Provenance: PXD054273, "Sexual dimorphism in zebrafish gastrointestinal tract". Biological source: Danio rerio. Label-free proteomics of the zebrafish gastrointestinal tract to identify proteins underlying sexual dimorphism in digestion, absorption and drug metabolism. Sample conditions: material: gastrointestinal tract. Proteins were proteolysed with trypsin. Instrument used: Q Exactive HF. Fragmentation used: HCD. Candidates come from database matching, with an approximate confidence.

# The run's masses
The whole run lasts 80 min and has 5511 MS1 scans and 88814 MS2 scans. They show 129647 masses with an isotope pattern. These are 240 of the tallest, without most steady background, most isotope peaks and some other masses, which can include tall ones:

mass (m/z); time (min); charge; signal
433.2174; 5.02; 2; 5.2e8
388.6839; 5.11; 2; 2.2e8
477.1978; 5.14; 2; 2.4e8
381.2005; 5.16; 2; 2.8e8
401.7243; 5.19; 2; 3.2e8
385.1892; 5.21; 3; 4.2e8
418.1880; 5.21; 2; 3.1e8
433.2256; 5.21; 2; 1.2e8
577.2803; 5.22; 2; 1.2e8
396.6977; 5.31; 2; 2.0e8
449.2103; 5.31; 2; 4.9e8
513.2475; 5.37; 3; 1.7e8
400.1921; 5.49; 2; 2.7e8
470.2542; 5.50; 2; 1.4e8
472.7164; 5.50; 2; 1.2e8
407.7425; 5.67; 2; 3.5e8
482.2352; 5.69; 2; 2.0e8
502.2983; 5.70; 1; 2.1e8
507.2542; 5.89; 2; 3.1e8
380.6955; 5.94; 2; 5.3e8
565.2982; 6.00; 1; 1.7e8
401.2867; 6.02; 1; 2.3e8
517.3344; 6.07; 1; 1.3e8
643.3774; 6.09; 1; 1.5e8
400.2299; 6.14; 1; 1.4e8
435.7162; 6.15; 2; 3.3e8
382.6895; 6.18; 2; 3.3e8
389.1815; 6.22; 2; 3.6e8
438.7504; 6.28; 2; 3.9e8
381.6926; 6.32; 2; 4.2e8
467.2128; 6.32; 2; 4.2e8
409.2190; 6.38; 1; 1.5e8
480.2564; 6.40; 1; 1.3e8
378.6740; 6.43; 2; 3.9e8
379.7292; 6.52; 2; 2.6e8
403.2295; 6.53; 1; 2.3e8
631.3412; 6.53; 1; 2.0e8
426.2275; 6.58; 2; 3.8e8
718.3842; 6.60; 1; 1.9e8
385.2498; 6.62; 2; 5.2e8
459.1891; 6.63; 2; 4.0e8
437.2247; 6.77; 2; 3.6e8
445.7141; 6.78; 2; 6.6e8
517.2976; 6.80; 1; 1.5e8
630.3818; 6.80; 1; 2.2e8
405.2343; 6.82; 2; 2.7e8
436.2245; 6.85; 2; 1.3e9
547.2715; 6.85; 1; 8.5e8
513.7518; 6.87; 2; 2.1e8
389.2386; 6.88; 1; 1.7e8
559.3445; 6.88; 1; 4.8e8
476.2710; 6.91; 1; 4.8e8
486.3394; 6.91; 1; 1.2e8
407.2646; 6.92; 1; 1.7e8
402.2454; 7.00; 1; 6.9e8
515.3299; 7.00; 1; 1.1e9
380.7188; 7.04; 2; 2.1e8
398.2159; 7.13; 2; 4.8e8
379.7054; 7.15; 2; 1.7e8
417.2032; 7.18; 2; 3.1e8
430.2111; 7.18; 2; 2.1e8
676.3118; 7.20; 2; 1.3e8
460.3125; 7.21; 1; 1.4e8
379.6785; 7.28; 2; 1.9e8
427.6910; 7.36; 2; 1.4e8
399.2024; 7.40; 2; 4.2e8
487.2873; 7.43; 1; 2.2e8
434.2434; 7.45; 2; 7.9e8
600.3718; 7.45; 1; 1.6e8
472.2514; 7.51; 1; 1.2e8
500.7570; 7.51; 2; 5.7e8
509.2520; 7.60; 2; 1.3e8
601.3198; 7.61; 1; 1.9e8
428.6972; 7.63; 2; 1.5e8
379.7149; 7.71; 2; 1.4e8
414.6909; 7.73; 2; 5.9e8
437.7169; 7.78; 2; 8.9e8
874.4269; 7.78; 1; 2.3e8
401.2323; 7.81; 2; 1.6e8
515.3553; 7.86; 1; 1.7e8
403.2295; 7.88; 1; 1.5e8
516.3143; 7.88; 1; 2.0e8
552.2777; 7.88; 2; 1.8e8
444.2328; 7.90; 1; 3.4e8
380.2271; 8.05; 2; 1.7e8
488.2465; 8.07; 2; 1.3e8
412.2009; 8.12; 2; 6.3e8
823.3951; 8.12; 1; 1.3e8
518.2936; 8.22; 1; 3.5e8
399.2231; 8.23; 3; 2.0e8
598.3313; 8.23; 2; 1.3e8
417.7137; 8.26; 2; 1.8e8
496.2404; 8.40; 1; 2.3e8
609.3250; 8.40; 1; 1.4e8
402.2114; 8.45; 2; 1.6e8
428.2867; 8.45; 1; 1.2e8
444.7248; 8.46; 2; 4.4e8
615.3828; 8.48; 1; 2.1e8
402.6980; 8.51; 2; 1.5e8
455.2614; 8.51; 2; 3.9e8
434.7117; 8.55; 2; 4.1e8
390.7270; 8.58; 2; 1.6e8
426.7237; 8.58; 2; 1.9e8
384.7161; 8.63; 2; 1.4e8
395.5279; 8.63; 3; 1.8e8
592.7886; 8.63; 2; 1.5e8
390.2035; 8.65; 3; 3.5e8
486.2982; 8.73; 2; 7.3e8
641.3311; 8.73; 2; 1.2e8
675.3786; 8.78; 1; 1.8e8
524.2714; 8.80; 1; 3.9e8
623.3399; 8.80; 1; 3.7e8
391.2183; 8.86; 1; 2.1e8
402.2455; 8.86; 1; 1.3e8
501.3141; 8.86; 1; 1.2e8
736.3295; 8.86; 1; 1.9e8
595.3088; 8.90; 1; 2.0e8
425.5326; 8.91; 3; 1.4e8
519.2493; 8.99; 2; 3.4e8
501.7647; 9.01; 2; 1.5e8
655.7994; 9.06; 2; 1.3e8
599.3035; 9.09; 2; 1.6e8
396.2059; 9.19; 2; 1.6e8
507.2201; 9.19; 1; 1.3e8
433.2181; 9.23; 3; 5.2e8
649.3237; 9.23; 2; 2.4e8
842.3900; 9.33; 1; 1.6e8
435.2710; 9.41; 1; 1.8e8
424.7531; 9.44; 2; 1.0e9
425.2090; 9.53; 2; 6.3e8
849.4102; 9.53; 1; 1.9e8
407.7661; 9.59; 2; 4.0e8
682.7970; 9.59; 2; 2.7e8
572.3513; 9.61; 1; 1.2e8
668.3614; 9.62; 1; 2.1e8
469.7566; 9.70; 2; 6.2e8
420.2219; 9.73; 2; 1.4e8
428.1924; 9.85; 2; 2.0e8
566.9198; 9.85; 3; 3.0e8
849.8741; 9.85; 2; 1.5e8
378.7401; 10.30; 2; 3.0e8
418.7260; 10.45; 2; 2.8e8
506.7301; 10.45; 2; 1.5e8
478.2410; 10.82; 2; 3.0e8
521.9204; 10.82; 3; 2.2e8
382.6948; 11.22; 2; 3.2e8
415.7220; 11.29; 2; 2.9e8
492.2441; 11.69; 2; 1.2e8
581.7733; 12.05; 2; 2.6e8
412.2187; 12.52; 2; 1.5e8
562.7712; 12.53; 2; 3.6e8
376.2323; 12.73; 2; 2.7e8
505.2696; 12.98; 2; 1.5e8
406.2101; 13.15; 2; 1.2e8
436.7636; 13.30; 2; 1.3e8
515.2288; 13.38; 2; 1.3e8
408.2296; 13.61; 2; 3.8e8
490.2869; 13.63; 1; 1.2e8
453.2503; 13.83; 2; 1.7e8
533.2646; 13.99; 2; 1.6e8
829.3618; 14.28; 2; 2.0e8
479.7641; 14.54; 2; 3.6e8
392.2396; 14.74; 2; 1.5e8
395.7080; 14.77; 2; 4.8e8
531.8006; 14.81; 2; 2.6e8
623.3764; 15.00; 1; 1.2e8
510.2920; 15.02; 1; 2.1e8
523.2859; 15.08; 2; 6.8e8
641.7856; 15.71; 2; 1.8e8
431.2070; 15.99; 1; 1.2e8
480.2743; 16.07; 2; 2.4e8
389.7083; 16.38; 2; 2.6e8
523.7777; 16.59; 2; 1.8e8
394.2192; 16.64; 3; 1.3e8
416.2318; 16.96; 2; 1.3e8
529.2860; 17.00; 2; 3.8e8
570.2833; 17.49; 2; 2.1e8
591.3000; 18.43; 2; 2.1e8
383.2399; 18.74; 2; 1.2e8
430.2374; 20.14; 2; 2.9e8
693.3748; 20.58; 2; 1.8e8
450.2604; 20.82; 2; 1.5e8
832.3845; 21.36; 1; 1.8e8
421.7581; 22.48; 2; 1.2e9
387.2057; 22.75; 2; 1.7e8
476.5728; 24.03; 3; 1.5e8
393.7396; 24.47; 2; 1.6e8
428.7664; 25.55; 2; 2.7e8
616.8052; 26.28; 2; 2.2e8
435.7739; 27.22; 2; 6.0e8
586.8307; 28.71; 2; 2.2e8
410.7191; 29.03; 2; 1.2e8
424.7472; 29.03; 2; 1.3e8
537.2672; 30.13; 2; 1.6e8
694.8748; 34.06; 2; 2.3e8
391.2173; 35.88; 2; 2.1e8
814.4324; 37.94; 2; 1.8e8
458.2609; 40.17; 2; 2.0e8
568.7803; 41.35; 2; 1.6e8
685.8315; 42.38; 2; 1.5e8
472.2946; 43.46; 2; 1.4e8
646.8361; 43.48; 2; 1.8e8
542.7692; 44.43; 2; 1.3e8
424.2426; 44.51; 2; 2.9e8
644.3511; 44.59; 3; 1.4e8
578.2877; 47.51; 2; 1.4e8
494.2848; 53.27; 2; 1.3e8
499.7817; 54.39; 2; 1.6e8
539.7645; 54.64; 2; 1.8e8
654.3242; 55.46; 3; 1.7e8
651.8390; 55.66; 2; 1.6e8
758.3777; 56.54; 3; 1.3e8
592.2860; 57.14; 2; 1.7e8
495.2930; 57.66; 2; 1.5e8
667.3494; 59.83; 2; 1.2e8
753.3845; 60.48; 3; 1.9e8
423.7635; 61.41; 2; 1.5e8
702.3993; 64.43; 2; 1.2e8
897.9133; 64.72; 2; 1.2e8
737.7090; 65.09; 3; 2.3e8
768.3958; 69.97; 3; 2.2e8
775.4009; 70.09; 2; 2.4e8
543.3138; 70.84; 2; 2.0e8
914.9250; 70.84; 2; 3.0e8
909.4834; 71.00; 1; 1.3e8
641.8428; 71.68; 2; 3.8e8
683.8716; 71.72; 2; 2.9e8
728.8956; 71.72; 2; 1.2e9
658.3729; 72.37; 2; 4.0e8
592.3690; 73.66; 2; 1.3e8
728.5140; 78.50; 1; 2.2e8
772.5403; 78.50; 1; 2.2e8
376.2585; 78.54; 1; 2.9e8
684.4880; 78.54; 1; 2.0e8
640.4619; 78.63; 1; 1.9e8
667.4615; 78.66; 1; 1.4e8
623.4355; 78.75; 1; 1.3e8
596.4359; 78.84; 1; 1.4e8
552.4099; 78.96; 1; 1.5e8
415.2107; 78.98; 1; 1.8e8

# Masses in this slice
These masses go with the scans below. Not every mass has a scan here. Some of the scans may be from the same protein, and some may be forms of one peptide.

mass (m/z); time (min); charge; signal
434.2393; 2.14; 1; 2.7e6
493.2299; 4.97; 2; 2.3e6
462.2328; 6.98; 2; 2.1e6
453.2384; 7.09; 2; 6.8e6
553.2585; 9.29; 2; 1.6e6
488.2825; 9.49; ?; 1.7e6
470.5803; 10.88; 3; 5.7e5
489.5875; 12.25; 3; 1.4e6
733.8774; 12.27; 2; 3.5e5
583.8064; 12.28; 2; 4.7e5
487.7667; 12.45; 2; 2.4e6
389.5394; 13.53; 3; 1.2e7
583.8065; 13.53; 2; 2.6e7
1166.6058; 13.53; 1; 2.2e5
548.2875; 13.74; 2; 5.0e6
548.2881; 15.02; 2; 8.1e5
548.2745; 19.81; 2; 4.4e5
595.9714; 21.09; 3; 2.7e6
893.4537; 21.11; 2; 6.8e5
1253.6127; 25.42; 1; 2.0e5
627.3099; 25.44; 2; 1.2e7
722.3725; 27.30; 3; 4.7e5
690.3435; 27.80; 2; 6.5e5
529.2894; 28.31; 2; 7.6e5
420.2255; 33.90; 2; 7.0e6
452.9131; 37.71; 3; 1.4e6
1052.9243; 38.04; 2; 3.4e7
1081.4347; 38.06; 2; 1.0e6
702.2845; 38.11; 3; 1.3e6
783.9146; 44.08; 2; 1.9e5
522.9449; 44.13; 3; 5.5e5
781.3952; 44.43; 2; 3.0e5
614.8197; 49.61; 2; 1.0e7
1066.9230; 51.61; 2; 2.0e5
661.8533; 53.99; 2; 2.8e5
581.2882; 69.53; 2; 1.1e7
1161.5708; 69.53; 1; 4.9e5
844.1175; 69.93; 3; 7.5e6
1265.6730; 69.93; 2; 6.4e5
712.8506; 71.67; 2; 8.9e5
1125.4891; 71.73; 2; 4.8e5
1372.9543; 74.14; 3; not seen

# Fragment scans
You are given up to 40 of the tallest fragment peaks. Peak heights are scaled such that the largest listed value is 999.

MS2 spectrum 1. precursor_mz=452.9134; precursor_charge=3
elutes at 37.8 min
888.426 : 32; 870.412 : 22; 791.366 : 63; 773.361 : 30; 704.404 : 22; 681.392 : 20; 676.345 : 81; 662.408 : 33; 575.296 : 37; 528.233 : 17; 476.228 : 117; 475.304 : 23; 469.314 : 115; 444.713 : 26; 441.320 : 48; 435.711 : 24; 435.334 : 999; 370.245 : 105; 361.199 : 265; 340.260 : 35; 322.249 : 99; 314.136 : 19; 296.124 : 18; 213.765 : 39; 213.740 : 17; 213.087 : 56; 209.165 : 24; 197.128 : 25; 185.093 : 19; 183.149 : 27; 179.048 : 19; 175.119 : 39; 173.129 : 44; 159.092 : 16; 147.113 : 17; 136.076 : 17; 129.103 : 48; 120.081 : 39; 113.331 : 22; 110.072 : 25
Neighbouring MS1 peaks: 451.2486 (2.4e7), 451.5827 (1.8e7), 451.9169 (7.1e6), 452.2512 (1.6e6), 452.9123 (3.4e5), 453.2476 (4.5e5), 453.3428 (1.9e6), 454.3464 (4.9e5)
Proposed sequence: KAAVVPDTVDWR
P(correct): 0.99
Alternatives: none close
Interpreted peaks: {"y2": 361.199, "y3": 476.228, "b5": 469.314, "b4": 370.245, "y5": 676.345, "y6": 791.366, "a5": 441.320, "y1": 175.119, "y4": 575.296, "y7": 888.426, "y6-H2O": 773.361, "y7++": 444.713, "y7-H2O++": 435.711, "y7-H2O": 870.412, "b7": 681.392, "int(PDT)": 314.136, "int(PDT-H2O)": 296.124, "int(PDTVD)": 528.233, "Imm-W": 159.092}

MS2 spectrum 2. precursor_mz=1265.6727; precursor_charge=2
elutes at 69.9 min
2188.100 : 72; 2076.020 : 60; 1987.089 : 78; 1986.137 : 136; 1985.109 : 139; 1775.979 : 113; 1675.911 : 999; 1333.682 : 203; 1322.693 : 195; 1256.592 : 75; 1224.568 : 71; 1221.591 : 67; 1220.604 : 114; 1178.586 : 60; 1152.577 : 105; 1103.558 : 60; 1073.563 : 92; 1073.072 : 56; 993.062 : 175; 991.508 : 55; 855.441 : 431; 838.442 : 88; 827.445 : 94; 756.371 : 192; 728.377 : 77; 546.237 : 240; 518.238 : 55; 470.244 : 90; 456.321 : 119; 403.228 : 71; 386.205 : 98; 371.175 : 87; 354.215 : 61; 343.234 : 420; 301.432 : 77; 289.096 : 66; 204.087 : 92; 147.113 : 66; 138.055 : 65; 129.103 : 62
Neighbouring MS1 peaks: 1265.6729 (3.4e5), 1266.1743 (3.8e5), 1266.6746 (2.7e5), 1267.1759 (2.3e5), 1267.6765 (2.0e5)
Proposed sequence: SGIQC(+57.02)PIVPQKPYNYVTELPVK
P(correct): 0.90
Alternatives: none close
Interpreted peaks: {"y14": 1675.911, "b8": 855.441, "y3": 343.234, "b5": 546.237, "y11": 1322.693, "b7": 756.371, "y17++": 993.062, "y17": 1985.109, "y4": 456.321, "b4": 386.205, "a8": 827.445, "int(C(+57.02)PIV)": 470.244, "y14++": 838.442, "int(C(+57.02)PI)": 371.175, "a7": 728.377, "b19": 2188.100, "int(QC(+57.02))": 289.096, "y1": 147.113, "y1-H2O": 129.103, "int(PQK)": 354.215, "y18++": 1073.072, "a5": 518.238}

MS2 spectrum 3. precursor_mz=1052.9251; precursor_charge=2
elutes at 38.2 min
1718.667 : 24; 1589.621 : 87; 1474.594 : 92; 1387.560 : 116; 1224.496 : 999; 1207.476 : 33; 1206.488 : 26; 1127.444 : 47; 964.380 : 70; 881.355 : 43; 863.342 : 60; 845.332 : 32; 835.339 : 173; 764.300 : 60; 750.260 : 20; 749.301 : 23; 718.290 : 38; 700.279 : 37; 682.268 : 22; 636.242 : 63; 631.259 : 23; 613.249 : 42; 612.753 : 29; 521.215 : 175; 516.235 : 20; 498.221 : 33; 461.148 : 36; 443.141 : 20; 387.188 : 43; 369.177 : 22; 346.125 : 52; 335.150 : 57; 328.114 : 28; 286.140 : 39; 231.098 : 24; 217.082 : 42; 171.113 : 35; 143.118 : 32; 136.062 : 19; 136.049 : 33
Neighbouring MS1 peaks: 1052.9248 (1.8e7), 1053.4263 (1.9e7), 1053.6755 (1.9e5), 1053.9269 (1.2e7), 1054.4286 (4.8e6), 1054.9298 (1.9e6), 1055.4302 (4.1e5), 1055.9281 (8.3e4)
Proposed sequence: GLDTEDSYPYEAQDGEC(+57.02)R
P(correct): 0.99
Alternatives: none close
Interpreted peaks: {"y10": 1224.496, "y4": 521.215, "y7": 835.339, "y11": 1387.560, "y12": 1474.594, "y13": 1589.621, "y8": 964.380, "y5": 636.242, "b8-H2O": 863.342, "y6": 764.300, "y2": 335.150, "int(DTE)": 346.125, "y9": 1127.444, "b4": 387.188, "b8": 881.355, "b6-H2O": 613.249, "int(DT)": 217.082, "b3": 286.140, "b7": 718.290, "b7-H2O": 700.279, "b2": 171.113, "b5-H2O": 498.221, "y10-NH3": 1207.476, "a2": 143.118, "y10++": 612.753, "int(DTE-H2O)": 328.114, "y10-H2O": 1206.488, "y14": 1718.667, "int(TE)": 231.098, "b6": 631.259, "b4-H2O": 369.177, "b5": 516.235}

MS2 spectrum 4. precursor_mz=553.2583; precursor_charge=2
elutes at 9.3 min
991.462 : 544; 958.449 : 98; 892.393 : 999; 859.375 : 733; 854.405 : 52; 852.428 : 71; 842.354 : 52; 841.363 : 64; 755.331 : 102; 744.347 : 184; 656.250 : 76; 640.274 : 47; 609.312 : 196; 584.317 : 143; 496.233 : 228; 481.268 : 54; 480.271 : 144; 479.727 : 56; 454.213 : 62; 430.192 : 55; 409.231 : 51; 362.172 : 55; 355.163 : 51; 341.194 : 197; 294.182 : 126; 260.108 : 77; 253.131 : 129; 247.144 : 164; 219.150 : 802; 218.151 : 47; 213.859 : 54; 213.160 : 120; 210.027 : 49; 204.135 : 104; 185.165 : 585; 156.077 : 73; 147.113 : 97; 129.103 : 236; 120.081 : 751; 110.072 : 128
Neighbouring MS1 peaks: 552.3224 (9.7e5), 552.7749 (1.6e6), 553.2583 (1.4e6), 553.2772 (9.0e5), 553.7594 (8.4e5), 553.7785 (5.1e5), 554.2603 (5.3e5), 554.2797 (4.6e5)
Proposed sequence: FVDC(+57.02)GSVHGK
P(correct): 0.99
Alternatives: none close
Interpreted peaks: {"a2": 219.150, "Imm-F": 120.081, "y8": 859.375, "y1-H2O": 129.103, "y3": 341.194, "y7": 744.347, "b2": 247.144, "y6": 584.317, "Imm-H": 110.072, "y2": 204.135, "y9": 958.449, "y1": 147.113, "y8-H2O": 841.363, "y9++": 479.727, "b3": 362.172, "y8++": 430.192, "y8-NH3": 842.354}

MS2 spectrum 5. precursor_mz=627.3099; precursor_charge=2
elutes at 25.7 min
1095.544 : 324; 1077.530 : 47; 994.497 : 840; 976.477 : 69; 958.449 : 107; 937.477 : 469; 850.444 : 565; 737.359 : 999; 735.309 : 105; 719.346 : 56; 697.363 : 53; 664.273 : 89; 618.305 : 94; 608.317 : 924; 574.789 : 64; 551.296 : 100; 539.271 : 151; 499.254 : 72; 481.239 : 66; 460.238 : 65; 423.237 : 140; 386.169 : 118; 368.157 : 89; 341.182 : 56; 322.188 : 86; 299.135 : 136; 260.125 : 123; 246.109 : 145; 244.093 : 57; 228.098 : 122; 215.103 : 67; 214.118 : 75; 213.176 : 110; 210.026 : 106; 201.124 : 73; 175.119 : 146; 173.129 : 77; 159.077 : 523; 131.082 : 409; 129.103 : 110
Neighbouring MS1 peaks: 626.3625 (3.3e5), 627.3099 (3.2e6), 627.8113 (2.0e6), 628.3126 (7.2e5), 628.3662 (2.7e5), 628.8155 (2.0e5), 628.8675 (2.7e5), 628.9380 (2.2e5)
Proposed sequence: SATGSLEGQTFR
P(correct): 0.99
Alternatives: none close
Interpreted peaks: {"y6": 737.359, "y5": 608.317, "y9": 994.497, "y7": 850.444, "b2": 159.077, "y8": 937.477, "a2": 131.082, "y10": 1095.544, "y10-H2O++": 539.271, "y1": 175.119, "int(TGS)": 246.109, "y3": 423.237, "b4-H2O": 299.135, "b3": 260.125, "int(TGS-H2O)": 228.098, "b5-H2O": 386.169, "y4": 551.296, "precursor-H2O++": 618.305, "y2": 322.188, "int(SL-CO)": 173.129, "int(SL)": 201.124, "b6-H2O": 499.254, "y8-H2O++": 460.238, "y11-H2O++": 574.789, "y6-H2O": 719.346, "y10-H2O": 1077.530}

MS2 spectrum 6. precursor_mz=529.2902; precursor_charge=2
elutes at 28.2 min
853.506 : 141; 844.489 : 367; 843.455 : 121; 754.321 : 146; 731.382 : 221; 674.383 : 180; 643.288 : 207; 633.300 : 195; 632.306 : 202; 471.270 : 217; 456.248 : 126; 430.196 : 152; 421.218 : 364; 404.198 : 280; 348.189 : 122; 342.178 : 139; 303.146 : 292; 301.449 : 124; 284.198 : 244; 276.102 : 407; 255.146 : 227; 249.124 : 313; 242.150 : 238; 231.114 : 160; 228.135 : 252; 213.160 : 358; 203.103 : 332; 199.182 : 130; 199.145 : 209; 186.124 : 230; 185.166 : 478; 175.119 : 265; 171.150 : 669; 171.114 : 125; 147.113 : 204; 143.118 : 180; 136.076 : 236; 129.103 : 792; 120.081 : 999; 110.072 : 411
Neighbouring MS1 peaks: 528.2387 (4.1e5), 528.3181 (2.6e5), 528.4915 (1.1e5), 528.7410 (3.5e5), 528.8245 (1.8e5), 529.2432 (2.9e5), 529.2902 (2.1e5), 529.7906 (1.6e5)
Proposed sequence: VVQVDIKPC(+57.02)
P(correct): 0.99
Alternatives: none close
Interpreted peaks: {"a2": 171.150, "y2": 276.102, "y7-H2O++": 421.218, "y3": 404.198, "y6": 731.382, "b2": 199.145, "y5": 632.306, "int(QVDI)": 456.248}

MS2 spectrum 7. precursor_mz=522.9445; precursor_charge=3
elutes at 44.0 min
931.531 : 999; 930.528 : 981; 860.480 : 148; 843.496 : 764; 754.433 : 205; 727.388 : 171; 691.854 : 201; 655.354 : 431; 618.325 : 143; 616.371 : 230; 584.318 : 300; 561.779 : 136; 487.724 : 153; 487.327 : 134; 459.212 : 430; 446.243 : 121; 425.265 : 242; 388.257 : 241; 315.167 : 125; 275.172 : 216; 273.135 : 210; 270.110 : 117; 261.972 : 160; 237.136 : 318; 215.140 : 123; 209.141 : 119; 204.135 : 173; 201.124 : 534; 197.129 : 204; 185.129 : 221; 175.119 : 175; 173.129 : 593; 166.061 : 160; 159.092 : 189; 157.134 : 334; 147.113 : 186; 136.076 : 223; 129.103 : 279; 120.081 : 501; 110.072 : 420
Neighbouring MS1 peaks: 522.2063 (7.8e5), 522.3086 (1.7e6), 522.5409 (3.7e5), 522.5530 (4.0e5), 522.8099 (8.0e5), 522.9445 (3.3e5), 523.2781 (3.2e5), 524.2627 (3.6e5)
Proposed sequence: LAFLAC(+57.02)HVAPTNPR
P(correct): 0.99
Alternatives: none close
Interpreted peaks: {"Imm-F": 120.081, "y6": 655.354, "Imm-H": 110.072, "a2": 157.134, "y5": 584.318, "b2": 185.129, "y7": 754.433, "y12++": 691.854, "y1": 175.119, "y11++": 618.325, "y10++": 561.779, "y8++": 446.243}
Probably co-isolated: ISGGLEVLAGK (2+), giving y1 147.113, b2 201.124, y2 204.135, y3 275.172, b4 315.167, y4 388.257, y5 487.327, y6 616.371, y9 843.496, y10 930.528

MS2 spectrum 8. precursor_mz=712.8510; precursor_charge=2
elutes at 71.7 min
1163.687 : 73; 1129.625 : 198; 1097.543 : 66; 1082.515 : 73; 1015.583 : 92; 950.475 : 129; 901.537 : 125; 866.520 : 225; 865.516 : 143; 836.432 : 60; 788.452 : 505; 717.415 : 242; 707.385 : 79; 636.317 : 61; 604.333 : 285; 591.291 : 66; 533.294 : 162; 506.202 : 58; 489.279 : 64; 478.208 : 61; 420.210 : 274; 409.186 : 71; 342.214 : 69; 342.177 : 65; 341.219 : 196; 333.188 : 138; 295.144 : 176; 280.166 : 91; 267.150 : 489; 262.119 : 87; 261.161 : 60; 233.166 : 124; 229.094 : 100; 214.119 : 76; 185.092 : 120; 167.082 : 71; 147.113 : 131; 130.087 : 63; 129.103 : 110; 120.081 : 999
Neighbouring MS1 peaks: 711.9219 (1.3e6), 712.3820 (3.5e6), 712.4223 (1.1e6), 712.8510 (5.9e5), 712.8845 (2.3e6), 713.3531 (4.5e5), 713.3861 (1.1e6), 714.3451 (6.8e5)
Proposed sequence: GGVNFNEFAGVWK
P(correct): 0.99
Alternatives: none close
Interpreted peaks: {"Imm-F": 120.081, "y1": 147.113, "y8": 950.475, "y1-H2O": 129.103, "y6": 707.385, "b3": 214.119, "y9": 1097.543, "y4": 489.279, "y1-NH3": 130.087, "y7": 836.432}

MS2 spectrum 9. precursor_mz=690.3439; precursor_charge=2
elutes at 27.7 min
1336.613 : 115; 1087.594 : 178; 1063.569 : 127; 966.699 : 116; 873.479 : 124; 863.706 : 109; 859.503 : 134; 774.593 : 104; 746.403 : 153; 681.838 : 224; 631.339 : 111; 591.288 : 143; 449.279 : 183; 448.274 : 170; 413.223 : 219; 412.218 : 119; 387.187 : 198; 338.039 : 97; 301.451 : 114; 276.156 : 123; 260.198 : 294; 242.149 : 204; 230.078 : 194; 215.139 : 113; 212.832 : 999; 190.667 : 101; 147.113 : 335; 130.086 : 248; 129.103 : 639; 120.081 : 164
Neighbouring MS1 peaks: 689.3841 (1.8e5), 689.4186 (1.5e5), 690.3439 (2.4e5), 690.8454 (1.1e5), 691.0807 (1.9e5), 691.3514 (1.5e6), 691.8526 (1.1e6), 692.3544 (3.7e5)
Proposed sequence: DNSGFIDKNELK
P(correct): 0.99
Alternatives: none close
Interpreted peaks: {"y1-H2O": 129.103, "y1": 147.113, "y2": 260.198, "y1-NH3": 130.086, "precursor-NH3++": 681.838, "b2": 230.078, "Imm-F": 120.081, "y6": 746.403, "y7": 859.503, "y9": 1063.569}

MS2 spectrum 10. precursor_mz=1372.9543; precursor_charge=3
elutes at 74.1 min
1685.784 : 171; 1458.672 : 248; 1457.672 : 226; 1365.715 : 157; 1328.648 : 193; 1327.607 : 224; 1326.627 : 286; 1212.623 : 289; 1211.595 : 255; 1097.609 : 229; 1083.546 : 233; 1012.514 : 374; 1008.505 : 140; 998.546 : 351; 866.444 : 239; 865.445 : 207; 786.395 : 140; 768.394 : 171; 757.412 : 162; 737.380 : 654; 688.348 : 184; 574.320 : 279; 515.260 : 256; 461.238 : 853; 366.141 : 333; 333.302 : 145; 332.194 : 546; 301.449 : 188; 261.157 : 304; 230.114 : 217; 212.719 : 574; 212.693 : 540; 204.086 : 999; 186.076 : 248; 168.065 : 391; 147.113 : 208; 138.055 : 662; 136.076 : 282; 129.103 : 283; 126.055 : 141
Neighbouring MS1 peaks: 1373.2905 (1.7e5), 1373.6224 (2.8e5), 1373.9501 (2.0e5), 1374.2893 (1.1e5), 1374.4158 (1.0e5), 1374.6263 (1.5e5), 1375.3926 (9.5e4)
Proposed sequence: LVSLSEQQLVDC(+57.02)SGSYGNYGC(+57.02)DGGLMDQAFQYIEANK
P(correct): 0.90
Alternatives: none close
Interpreted peaks: {"y4": 461.238, "y6": 737.380, "y3": 332.194, "y8": 1012.514, "b9": 998.546, "y2": 261.157, "b11": 1212.623, "y11": 1326.627, "y1-H2O": 129.103, "Imm-Y": 136.076, "y5": 574.320, "y10": 1211.595, "y12 iso1": 1458.672, "y9": 1083.546, "b10": 1097.609, "y12": 1457.672, "y1": 147.113, "y7": 865.445, "b7": 757.412}

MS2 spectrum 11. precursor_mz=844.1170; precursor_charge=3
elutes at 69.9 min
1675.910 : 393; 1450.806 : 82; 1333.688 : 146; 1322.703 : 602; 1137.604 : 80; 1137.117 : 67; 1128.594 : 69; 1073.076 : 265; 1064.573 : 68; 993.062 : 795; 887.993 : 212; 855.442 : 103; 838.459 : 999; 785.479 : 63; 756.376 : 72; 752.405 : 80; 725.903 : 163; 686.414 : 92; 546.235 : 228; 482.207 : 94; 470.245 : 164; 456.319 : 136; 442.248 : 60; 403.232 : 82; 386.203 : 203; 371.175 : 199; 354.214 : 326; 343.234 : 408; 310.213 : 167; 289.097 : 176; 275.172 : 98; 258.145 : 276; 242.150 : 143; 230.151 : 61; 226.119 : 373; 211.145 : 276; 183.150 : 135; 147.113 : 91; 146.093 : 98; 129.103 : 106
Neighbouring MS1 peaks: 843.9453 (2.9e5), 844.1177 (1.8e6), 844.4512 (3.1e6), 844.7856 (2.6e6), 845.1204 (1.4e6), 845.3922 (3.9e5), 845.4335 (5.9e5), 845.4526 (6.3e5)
The same neutral mass as scan 2, at another charge and at about the same time. Shared peaks include that scan's y1, y3, y4, y11, y14, y14++, y17++ and y18++.
Proposed sequence: SGIQC(+57.02)PIVPQKPYNYVTELPVK
P(correct): 0.99
Alternatives: none close
Interpreted peaks: {"y14++": 838.459, "y17++": 993.062, "y11": 1322.703, "y3": 343.234, "y14": 1675.910, "int(PQ)": 226.119, "int(PQK)": 354.214, "int(PI)": 211.145, "b3": 258.145, "y18++": 1073.076, "b5": 546.235, "y15++": 887.993, "b4": 386.203, "int(C(+57.02)PI)": 371.175, "int(QC(+57.02))": 289.097, "int(PIV)": 310.213, "int(C(+57.02)PIV)": 470.245, "y12++": 725.903, "int(IQ)": 242.150, "y4": 456.319, "int(PI-CO)": 183.150, "y1-H2O": 129.103, "b8": 855.442, "y6": 686.414, "y1": 147.113, "y12": 1450.806, "b7": 756.376, "y19-NH3++": 1128.594, "y18-NH3++": 1064.573, "y7": 785.479, "a3": 230.151}

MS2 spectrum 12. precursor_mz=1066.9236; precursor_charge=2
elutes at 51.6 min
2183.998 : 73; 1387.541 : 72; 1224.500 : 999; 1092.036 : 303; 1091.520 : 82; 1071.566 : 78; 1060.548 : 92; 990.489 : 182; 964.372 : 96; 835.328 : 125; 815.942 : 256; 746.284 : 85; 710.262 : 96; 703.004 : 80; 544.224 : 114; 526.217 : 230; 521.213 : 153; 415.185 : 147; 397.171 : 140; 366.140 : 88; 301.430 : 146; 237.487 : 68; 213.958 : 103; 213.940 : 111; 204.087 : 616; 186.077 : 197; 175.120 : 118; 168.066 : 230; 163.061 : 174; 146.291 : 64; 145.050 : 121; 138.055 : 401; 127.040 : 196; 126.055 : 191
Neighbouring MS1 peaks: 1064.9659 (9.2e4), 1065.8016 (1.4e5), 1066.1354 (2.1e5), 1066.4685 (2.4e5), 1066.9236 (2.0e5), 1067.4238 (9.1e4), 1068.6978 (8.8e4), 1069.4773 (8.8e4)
Proposed sequence: (+27.99)-GLDTEDSYPYEAQDGEC(+57.02)R
P(correct): 0.35
Alternatives: other - 0.65
Interpreted peaks: {"y10": 1224.500, "b5-H2O": 526.217, "y4": 521.213, "b4": 415.185, "b4-H2O": 397.171, "y7": 835.328, "y1": 175.120, "b5": 544.224, "y8": 964.372, "b7": 746.284, "y11": 1387.541}

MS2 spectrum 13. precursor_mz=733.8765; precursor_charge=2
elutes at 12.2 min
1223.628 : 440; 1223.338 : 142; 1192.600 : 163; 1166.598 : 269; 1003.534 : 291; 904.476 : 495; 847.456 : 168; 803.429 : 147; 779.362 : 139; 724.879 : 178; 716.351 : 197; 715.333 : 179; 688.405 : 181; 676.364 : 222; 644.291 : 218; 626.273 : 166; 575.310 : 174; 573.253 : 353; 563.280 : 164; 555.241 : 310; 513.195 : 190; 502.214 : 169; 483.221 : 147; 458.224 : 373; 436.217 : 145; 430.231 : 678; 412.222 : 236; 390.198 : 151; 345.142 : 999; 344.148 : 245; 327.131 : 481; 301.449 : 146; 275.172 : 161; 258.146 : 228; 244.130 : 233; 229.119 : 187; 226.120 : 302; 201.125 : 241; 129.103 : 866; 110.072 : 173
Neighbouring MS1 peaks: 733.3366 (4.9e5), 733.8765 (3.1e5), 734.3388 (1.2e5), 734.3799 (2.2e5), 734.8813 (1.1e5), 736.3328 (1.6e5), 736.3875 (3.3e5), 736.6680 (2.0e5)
Proposed sequence: DKGYVTDIK(+57.02)DQK
P(correct): 0.70
Alternatives: other - 0.30
Interpreted peaks: {"y1-H2O": 129.103, "y7": 904.476, "y10": 1223.628, "b2-H2O": 226.120, "y8": 1003.534, "y9": 1166.598, "b2": 244.130, "y2-NH3": 258.146, "y11++": 676.364, "y5": 688.405, "precursor-H2O++": 724.879, "y4": 575.310, "b5": 563.280, "b10": 1192.600, "y2": 275.172, "y3": 390.198, "y6": 803.429, "b7": 779.362}

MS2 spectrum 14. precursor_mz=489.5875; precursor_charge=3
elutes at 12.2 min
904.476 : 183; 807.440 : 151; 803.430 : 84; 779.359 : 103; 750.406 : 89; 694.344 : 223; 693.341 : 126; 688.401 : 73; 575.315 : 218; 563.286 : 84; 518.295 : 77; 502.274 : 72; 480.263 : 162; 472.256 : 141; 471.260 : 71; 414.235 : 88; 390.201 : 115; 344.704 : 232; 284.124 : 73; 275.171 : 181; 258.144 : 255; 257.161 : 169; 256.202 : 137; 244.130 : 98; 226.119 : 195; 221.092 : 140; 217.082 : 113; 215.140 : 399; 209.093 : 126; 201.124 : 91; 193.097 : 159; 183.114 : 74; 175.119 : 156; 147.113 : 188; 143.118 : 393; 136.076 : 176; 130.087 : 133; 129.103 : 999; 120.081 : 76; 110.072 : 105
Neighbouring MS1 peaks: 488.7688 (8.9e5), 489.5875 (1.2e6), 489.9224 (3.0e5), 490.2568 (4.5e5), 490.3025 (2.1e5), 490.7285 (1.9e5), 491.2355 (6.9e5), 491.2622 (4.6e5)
Proposed sequence: DKGYVTDIK(+57.02)DQK
P(correct): 0.70
Alternatives: other - 0.30
Interpreted peaks: {"y1-H2O": 129.103, "y2-NH3": 258.144, "y5++": 344.704, "y4": 575.315, "b2-H2O": 226.119, "y1": 147.113, "y7": 904.476, "y2": 275.171, "Imm-Y": 136.076, "y2-H2O": 257.161, "y1-NH3": 130.087, "y3": 390.201, "b7": 779.359, "b2": 244.130, "int(DIK(+57.02))": 414.235, "b5": 563.286, "y6": 803.430, "b3-NH3": 284.124, "y5": 688.401, "y8++": 502.274}

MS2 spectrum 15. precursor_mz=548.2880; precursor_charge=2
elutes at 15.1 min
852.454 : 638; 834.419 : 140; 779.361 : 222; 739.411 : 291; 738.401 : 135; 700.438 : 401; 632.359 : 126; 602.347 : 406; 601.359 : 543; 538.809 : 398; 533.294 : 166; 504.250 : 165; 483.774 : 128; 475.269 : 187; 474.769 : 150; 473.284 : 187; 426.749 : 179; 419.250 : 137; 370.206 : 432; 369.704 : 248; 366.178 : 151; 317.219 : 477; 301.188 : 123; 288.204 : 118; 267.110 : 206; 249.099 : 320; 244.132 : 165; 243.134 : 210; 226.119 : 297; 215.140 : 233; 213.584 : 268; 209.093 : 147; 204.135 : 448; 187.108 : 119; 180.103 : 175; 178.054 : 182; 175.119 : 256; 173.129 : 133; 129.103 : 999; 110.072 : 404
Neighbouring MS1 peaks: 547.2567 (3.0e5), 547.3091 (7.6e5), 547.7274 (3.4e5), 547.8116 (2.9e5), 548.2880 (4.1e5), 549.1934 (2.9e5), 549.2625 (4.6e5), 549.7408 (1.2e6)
Proposed sequence: unassigned

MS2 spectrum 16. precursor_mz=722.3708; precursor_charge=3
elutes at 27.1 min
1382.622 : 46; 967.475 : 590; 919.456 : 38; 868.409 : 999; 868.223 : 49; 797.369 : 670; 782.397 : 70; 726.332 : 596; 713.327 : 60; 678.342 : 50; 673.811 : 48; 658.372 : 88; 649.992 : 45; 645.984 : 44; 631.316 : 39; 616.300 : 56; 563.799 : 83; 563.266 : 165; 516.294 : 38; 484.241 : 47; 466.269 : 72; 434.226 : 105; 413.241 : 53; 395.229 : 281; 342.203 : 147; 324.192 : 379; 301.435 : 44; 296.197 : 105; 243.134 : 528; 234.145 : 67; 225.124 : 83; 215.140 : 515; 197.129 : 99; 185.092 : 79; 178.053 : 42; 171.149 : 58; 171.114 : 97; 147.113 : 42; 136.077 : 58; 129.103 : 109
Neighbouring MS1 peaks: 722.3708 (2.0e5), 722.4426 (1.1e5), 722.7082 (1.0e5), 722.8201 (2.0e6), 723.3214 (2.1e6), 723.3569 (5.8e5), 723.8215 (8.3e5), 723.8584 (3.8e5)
Proposed sequence: VVQVDIKPC(+57.02)SQQPC(+57.02)QLHK with an M+1 precursor
P(correct): 0.60
Alternatives: other - 0.40
Interpreted peaks: {"y9++": 563.266, "y1-H2O": 129.103, "b10++": 563.799, "y6": 782.397, "a2": 171.149, "y11": 1382.622, "y1": 147.113, "y15++": 919.456}

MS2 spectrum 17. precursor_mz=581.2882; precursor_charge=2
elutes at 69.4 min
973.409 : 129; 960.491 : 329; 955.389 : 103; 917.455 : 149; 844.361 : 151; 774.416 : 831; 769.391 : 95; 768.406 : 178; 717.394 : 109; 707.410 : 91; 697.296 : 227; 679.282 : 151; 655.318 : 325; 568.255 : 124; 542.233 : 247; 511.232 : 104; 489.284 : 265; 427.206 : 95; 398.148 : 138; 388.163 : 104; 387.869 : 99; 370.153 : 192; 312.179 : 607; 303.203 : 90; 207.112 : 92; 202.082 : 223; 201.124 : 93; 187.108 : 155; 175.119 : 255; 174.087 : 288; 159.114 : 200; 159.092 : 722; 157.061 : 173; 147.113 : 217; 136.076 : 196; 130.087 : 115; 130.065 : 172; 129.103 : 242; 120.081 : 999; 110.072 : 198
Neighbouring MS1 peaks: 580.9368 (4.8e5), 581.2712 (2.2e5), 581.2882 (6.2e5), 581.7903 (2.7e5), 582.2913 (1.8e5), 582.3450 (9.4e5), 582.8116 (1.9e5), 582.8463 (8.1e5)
Proposed sequence: NSWGLDWGVK
P(correct): 0.99
Alternatives: none close
Interpreted peaks: {"y7": 774.416, "Imm-W": 159.092, "y8": 960.491, "a2": 174.087, "y4": 489.284, "y1-H2O": 129.103, "b2": 202.082, "y1": 147.113, "b3-H2O": 370.153, "y1-NH3": 130.087, "y6": 717.394, "b3": 388.163, "y3": 303.203}

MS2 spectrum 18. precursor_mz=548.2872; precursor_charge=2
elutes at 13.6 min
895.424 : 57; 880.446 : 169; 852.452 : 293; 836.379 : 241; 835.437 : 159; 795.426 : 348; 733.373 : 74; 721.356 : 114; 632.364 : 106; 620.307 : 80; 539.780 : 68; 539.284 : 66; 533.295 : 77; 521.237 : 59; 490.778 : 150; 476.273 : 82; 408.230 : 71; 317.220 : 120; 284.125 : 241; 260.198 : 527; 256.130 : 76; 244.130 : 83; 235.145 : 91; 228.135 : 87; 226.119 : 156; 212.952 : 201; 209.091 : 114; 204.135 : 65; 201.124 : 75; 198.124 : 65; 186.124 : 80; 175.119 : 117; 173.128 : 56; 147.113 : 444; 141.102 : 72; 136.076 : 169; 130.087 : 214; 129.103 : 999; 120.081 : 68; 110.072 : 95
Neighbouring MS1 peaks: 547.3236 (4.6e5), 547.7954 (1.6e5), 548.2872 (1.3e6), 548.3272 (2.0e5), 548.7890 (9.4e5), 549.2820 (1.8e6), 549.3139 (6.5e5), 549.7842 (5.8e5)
Proposed sequence: unassigned

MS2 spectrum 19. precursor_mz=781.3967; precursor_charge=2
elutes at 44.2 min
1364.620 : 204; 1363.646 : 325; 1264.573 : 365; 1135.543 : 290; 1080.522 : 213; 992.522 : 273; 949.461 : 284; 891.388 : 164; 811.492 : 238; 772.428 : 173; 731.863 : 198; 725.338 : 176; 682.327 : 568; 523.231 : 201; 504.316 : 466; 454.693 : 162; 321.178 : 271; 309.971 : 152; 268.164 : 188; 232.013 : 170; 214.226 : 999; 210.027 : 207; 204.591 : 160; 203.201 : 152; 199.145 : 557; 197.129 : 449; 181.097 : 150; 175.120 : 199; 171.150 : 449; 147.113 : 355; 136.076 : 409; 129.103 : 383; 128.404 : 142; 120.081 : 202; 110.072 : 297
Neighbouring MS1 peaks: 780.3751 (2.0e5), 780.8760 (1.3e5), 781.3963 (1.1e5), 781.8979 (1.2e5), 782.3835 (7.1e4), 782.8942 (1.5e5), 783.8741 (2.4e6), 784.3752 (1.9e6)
Proposed sequence: VVVEWELRDDSSK
P(correct): 0.99
Alternatives: none close
Interpreted peaks: {"y11++": 682.327, "b2": 199.145, "a2": 171.150, "y1-H2O": 129.103, "y1": 147.113, "y11": 1363.646, "y9": 1135.543, "y8": 949.461, "y3": 321.178, "y12++": 731.863}

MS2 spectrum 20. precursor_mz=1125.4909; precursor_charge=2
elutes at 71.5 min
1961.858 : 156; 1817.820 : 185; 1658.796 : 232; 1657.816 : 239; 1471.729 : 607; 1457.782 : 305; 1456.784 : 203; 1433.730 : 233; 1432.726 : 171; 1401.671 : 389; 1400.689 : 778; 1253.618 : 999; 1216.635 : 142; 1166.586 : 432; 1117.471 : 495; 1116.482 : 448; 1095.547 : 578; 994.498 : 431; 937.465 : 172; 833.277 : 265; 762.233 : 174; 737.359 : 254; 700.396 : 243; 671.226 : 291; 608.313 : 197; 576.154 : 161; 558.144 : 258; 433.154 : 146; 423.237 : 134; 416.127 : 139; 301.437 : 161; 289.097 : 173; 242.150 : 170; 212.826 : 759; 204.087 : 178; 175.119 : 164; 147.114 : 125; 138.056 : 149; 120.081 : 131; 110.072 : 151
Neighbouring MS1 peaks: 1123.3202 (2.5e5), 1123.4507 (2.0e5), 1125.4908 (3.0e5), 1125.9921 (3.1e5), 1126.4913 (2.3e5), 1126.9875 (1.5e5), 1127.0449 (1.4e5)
Relative to scan 5, the neutral mass is about 996.36 Da heavier. Recurring here: that scan's y1, y3, y5, y6, y8, y9 and y10.
Proposed sequence: QC(+57.02)GSC(+57.02)WAFSATGSLEGQTFR
P(correct): 0.99
Alternatives: none close
Interpreted peaks: {"y12": 1253.618, "y13": 1400.689, "y14": 1471.729, "y10": 1095.547, "precursor-H2O++": 1116.482, "y11": 1166.586, "y9": 994.498, "b7-NH3": 833.277, "y6": 737.359, "y15": 1657.816, "y5": 608.313, "y16": 1817.820, "b6-NH3": 762.233, "b2": 289.097, "y8": 937.465, "y1": 175.119, "b5-NH3": 576.154, "y18": 1961.858, "b4": 433.154, "b4-NH3": 416.127, "y3": 423.237, "Imm-F": 120.081}

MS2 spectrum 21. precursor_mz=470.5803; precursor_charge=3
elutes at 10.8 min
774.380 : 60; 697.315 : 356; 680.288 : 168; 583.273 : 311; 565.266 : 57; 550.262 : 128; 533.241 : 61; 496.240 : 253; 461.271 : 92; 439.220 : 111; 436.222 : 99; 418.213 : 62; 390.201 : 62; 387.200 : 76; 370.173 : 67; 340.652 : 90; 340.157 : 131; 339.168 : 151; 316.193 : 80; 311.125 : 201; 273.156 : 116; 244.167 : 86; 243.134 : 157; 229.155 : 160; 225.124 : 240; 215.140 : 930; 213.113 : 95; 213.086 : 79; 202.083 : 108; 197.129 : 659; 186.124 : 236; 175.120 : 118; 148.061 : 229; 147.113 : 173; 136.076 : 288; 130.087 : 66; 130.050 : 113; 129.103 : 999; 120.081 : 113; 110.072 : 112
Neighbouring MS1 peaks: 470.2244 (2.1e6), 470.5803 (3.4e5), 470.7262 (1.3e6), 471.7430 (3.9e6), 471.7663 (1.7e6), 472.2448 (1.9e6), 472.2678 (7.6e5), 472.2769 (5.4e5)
Proposed sequence: DKGYVTDIKDQK
P(correct): 0.90
Alternatives: none close
Interpreted peaks: {"y1-H2O": 129.103, "Imm-Y": 136.076, "y1": 147.113, "a3": 273.156, "y5++": 316.193, "y1-NH3": 130.087, "y3": 390.201}

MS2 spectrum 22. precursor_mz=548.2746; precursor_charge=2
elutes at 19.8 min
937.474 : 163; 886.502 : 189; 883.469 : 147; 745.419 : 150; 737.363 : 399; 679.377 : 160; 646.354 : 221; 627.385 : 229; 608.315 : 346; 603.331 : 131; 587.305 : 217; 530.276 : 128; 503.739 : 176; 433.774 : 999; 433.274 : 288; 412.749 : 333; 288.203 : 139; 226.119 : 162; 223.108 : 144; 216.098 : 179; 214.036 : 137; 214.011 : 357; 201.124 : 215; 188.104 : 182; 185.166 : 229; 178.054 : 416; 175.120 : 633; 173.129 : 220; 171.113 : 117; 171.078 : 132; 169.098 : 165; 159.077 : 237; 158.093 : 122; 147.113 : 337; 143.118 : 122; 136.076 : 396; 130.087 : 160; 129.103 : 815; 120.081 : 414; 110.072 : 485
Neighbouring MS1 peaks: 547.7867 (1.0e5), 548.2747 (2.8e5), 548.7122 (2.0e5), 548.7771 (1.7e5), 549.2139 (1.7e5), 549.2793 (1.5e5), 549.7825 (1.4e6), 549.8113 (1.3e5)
Against scan 5, this peptide measures about 158.07 Da lighter. Shared peaks include that scan's y1, y5, y6 and y8.
Proposed sequence: TGSLEGQTFR
P(correct): 0.75
Alternatives: other - 0.25
Interpreted peaks: {"y1": 175.120, "Imm-F": 120.081, "y6": 737.363, "y5": 608.315, "b2": 159.077, "y8": 937.474, "y1-NH3": 158.093}

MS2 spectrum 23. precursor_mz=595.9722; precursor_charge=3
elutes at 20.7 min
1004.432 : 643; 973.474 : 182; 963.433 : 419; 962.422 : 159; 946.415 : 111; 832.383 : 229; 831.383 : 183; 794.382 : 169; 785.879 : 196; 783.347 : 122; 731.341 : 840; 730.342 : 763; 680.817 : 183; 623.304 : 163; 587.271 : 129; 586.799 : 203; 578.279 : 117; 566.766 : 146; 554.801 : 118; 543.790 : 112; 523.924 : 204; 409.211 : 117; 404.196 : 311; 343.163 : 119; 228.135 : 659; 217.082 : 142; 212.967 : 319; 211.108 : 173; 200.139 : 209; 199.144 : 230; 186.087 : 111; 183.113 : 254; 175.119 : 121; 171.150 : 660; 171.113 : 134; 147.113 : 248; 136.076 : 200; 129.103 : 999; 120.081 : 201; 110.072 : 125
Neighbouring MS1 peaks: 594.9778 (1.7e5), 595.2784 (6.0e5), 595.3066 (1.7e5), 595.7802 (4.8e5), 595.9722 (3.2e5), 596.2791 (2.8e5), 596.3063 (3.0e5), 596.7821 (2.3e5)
Proposed sequence: VVQVDIKPC(+57.02)SQQPC(+57.02)K
P(correct): 0.99
Alternatives: none close
Interpreted peaks: {"y1-H2O": 129.103, "a2": 171.150, "y8": 1004.432, "y3": 404.196, "y1": 147.113, "b2": 199.144, "y13-NH3++": 785.879, "y11++": 680.817, "y13++": 794.382, "y10++": 623.304, "y9++": 566.766, "int(QVD)": 343.163, "b10-H2O++": 554.801}

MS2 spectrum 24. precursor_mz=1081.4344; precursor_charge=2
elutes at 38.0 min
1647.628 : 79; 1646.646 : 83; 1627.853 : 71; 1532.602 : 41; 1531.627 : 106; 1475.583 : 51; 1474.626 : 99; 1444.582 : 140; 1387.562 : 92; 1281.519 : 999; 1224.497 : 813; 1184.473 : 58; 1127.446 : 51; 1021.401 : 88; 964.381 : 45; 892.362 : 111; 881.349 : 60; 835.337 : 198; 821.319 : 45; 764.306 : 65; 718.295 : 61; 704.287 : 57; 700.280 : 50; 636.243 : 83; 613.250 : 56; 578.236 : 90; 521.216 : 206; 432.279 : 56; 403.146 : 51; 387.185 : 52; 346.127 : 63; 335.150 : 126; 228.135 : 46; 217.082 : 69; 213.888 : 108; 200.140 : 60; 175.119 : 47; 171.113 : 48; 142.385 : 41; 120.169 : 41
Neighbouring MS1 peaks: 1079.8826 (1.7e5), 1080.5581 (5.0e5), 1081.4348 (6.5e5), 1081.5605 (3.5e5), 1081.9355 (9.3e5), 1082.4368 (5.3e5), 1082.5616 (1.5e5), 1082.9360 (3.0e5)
Relative to scan 3, the neutral mass is about 57.02 Da heavier. Shared peaks include that scan's b4, b7, b8, y2, y4, y5, y6 and y7. Moved by the same mass: that scan's y8 to 1021.401, y9 to 1184.473, y10 to 1281.519, y11 to 1444.582, y12 to 1531.627.
Proposed sequence: GLDTEDSYPYE(+57.02)AQDGEC(+57.02)R
P(correct): 0.65
Alternatives: other - 0.35
Interpreted peaks: {"y10": 1281.519, "y4": 521.216, "y7": 835.337, "y11": 1444.582, "y2": 335.150, "y12": 1531.627, "y8": 1021.401, "y13": 1646.646, "y5": 636.243, "int(DT)": 217.082, "y6": 764.306, "int(DTE)": 346.127, "b7": 718.295, "b8": 881.349, "y9": 1184.473, "b6-H2O": 613.250, "b4": 387.185, "b7-H2O": 700.280, "b2": 171.113, "y1": 175.119}

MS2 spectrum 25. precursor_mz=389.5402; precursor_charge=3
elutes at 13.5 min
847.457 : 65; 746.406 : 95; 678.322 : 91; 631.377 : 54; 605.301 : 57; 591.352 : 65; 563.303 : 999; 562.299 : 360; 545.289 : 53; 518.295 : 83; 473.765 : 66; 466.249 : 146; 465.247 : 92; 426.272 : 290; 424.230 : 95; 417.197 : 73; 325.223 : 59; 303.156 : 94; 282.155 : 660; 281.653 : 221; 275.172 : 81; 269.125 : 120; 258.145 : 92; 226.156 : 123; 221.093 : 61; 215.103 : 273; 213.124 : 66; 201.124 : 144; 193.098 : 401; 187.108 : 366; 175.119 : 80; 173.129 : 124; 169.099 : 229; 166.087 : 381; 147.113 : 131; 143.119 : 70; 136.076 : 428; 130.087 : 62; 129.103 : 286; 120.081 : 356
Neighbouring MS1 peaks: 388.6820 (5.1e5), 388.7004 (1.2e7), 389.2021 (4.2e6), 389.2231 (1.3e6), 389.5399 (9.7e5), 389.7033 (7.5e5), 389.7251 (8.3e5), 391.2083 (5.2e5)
Proposed sequence: GYVTDIKDQK
P(correct): 0.99
Alternatives: none close
Interpreted peaks: {"Imm-Y": 136.076, "a2": 193.098, "y1-H2O": 129.103, "y1": 147.113, "y7++": 424.230, "y6": 746.406, "y2-NH3": 258.145, "y4": 518.295, "y2": 275.172, "y8++": 473.765, "y7": 847.457, "y1-NH3": 130.087, "b2": 221.093, "y5": 631.377}

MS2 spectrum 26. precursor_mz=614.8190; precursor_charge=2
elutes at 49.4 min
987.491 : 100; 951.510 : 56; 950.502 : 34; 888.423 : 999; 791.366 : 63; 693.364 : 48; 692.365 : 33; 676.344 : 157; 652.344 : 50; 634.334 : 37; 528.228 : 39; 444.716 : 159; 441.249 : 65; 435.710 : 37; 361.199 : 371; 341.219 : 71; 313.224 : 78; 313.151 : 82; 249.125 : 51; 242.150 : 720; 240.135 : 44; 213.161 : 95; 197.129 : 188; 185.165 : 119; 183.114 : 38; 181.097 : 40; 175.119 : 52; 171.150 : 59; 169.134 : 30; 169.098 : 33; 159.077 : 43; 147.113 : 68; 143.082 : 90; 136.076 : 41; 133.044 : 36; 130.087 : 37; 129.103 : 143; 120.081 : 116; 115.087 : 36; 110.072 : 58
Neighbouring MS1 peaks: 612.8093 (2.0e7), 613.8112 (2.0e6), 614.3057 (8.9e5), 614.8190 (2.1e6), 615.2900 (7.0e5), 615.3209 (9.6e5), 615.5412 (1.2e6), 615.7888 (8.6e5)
Against scan 1, this peptide measures about 128.09 Da lighter. Recurring here: that scan's y1, y2, y5, y6, y7 and y7++. Shifted by that mass: that scan's b4 to 242.150 (b3 here), b5 to 341.219 (b4 here).
Proposed sequence: AAVVPDTVDWR
P(correct): 0.99
Alternatives: none close
Interpreted peaks: {"y7": 888.423, "b3": 242.150, "y2": 361.199, "int(VP)": 197.129, "y7++": 444.716, "y5": 676.344, "y8": 987.491, "b2": 143.082, "a4": 313.224, "b4": 341.219, "y6": 791.366, "y1": 175.119, "int(PDTVD)": 528.228, "y7-H2O++": 435.710, "a2": 115.087, "int(VP-CO)": 169.134}

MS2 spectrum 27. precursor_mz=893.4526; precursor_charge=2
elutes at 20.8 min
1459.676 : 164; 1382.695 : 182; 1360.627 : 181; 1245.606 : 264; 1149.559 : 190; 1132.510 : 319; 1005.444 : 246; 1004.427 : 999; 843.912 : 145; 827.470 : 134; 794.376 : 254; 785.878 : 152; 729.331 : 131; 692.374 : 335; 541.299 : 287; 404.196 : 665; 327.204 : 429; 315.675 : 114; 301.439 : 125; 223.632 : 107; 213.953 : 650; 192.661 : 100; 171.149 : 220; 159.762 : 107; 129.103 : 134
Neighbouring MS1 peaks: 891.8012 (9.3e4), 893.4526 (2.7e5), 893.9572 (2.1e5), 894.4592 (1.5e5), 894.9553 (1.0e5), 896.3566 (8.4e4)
The same neutral mass as scan 23, at another charge and at about the same time. Recurring here: scan 23's y3, y8 and y13++.
Proposed sequence: VVQVDIKPC(+57.02)SQQPC(+57.02)K
P(correct): 0.99
Alternatives: none close
Interpreted peaks: {"y8": 1004.427, "y3": 404.196, "b3": 327.204, "y9": 1132.510, "b5": 541.299, "y10": 1245.606, "y13++": 794.376, "a2": 171.149, "b12": 1382.695, "y11": 1360.627, "y12": 1459.676, "y13-NH3++": 785.878, "y14++": 843.912, "y1-H2O": 129.103, "y6-H2O": 729.331}

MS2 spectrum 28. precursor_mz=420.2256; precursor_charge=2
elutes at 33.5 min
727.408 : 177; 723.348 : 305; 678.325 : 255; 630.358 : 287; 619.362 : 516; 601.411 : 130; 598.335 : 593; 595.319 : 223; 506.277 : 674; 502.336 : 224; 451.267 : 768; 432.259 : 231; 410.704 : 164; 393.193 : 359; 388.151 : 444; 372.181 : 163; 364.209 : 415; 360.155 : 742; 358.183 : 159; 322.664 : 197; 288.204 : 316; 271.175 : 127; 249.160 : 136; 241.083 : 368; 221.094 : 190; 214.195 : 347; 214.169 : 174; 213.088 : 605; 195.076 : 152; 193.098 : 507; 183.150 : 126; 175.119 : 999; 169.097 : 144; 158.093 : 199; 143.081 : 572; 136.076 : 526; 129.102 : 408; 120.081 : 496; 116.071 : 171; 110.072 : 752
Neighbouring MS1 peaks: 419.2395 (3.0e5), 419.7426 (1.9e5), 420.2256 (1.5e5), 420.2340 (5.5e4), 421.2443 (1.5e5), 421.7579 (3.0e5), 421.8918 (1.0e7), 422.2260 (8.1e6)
Proposed sequence: GYILMSR
P(correct): 0.75
Alternatives: other - 0.25
Interpreted peaks: {"y1": 175.119, "y4": 506.277, "Imm-Y": 136.076, "y5": 619.362, "a2": 193.098, "y3": 393.193, "y1-NH3": 158.093, "b2": 221.094}

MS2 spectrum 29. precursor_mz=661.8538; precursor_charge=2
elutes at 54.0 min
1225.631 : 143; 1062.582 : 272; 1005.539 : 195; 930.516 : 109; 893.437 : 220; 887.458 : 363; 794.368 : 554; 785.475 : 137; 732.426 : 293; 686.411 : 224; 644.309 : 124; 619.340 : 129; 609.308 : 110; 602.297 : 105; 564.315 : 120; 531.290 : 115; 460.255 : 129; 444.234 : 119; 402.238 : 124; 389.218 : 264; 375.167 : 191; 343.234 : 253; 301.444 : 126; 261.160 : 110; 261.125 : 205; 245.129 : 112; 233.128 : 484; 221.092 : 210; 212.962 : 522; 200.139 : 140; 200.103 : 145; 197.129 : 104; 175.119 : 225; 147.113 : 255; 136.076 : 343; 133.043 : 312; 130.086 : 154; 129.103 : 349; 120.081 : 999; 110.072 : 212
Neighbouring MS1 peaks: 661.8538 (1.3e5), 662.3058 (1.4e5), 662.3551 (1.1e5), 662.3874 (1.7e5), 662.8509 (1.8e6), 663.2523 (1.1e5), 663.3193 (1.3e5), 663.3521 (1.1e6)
Against scan 11, the neutral mass is about 1207.64 Da lighter. Recurring here: that scan's y1, y3, y6 and y7.
Proposed sequence: PYNYVTELPVK
P(correct): 0.99
Alternatives: none close
Interpreted peaks: {"a2": 233.128, "y1-H2O": 129.103, "Imm-Y": 136.076, "y9": 1062.582, "y1": 147.113, "y3": 343.234, "y6": 686.411, "b2": 261.125, "b3": 375.167, "y1-NH3": 130.086, "y7": 785.475}

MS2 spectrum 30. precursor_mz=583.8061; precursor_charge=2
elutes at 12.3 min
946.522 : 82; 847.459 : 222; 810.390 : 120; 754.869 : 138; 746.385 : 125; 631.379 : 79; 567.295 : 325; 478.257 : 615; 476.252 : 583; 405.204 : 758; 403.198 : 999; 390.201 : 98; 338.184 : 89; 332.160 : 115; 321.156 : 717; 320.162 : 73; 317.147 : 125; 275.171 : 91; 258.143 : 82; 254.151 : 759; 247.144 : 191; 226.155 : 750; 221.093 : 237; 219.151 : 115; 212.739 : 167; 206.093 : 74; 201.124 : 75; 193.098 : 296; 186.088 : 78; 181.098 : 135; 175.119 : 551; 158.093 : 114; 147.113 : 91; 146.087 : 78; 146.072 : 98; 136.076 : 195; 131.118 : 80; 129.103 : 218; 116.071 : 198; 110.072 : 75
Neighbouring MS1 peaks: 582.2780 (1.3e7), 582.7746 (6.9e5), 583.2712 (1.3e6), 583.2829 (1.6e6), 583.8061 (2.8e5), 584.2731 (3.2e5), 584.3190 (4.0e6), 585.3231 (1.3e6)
Same neutral mass as scan 25, in a different charge state. The peaks in common include that scan's b2, y1, y2, y5 and y7.
Proposed sequence: GYVTDIKDQK
P(correct): 0.99
Alternatives: none close
Interpreted peaks: {"b4-H2O": 403.198, "a2": 193.098, "b2": 221.093, "y7": 847.459, "y1-H2O": 129.103, "Imm-Y": 136.076, "y3": 390.201, "y1": 147.113, "y2": 275.171, "y8": 946.522, "y2-NH3": 258.143, "y5": 631.379, "b3": 320.162}

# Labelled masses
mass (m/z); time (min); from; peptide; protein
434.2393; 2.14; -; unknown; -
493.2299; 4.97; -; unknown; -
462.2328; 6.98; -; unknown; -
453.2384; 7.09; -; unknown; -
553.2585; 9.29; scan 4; FVDC(+57.02)GSVHGK; a variant or close relative of npc2
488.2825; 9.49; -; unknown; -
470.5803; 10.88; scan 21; DKGYVTDIKDQK; ctsl.1
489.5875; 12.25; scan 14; DKGYVTDIK(+57.02)DQK (uncertain); ctsl.1, if the peptide is right
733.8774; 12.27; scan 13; DKGYVTDIK(+57.02)DQK (uncertain); ctsl.1, if the peptide is right
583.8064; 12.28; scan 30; GYVTDIKDQK; ctsl.1
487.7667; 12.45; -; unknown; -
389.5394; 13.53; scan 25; GYVTDIKDQK; ctsl.1
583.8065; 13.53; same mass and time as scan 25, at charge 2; GYVTDIKDQK; ctsl.1
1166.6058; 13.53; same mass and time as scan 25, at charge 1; GYVTDIKDQK; ctsl.1
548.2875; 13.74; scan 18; unknown; -
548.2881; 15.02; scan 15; unknown; -
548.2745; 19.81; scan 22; TGSLEGQTFR (uncertain); ctsl.1, if the peptide is right
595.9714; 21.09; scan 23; VVQVDIKPC(+57.02)SQQPC(+57.02)K; npc2
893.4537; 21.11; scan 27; VVQVDIKPC(+57.02)SQQPC(+57.02)K; npc2
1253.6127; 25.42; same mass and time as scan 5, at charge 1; SATGSLEGQTFR; ctsl.1
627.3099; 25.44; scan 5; SATGSLEGQTFR; ctsl.1
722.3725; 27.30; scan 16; VVQVDIKPC(+57.02)SQQPC(+57.02)QLHK with an M+1 precursor (uncertain); a variant or close relative of npc2, if the peptide is right
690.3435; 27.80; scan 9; DNSGFIDKNELK; pdcd6
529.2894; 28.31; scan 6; VVQVDIKPC(+57.02); npc2
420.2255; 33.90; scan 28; GYILMSR (uncertain); ctsl.1, if the peptide is right
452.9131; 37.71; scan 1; KAAVVPDTVDWR; ctsl.1
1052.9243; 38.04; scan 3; GLDTEDSYPYEAQDGEC(+57.02)R; ctsl.1
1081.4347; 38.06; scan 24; GLDTEDSYPYE(+57.02)AQDGEC(+57.02)R (uncertain); ctsl.1, if the peptide is right
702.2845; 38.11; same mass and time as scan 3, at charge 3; GLDTEDSYPYEAQDGEC(+57.02)R; ctsl.1
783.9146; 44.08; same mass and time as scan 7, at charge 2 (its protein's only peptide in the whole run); LAFLAC(+57.02)HVAPTNPR; mcm6 (rests on one peptide)
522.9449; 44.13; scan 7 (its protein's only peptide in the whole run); LAFLAC(+57.02)HVAPTNPR; mcm6 (rests on one peptide)
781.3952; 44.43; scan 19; VVVEWELRDDSSK; npc2
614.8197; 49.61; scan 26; AAVVPDTVDWR; ctsl.1
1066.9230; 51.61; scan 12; (+27.99)-GLDTEDSYPYEAQDGEC(+57.02)R (only a guess); ctsl.1, if the peptide is right
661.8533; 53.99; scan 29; PYNYVTELPVK; npc2
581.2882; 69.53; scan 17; NSWGLDWGVK; ctsl.1
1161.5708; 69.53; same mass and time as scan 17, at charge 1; NSWGLDWGVK; ctsl.1
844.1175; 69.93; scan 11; SGIQC(+57.02)PIVPQKPYNYVTELPVK; npc2
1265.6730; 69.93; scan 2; SGIQC(+57.02)PIVPQKPYNYVTELPVK; npc2
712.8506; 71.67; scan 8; GGVNFNEFAGVWK; pdcd6
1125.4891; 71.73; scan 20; QC(+57.02)GSC(+57.02)WAFSATGSLEGQTFR; ctsl.1
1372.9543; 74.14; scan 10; LVSLSEQQLVDC(+57.02)SGSYGNYGC(+57.02)DGGLMDQAFQYIEANK; ctsl.1

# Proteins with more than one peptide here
- Scans 1, 3, 5, 10, 17, 20, 21, 25, 26 and 30: 9 peptides of Cathepsin L.1 isoform X1 (ctsl.1, A0A8M2B577). These scans cover residues 114-157, 162-216 and 301-310 of its 334 residues. Scans 12, 13, 14, 22, 24 and 28 may belong here too.
- Scans 2, 4, 6, 11, 19, 23, 27 and 29: 6 peptides of NPC intracellular cholesterol transporter 2 (npc2, Q9DGJ3) or of its close relatives. Scan 16 may belong here too.
- Scans 8 and 9: 2 peptides of Programmed cell death protein 6 (pdcd6, Q7T3D5). These scans cover residues 72-84 and 99-110 of its 185 residues.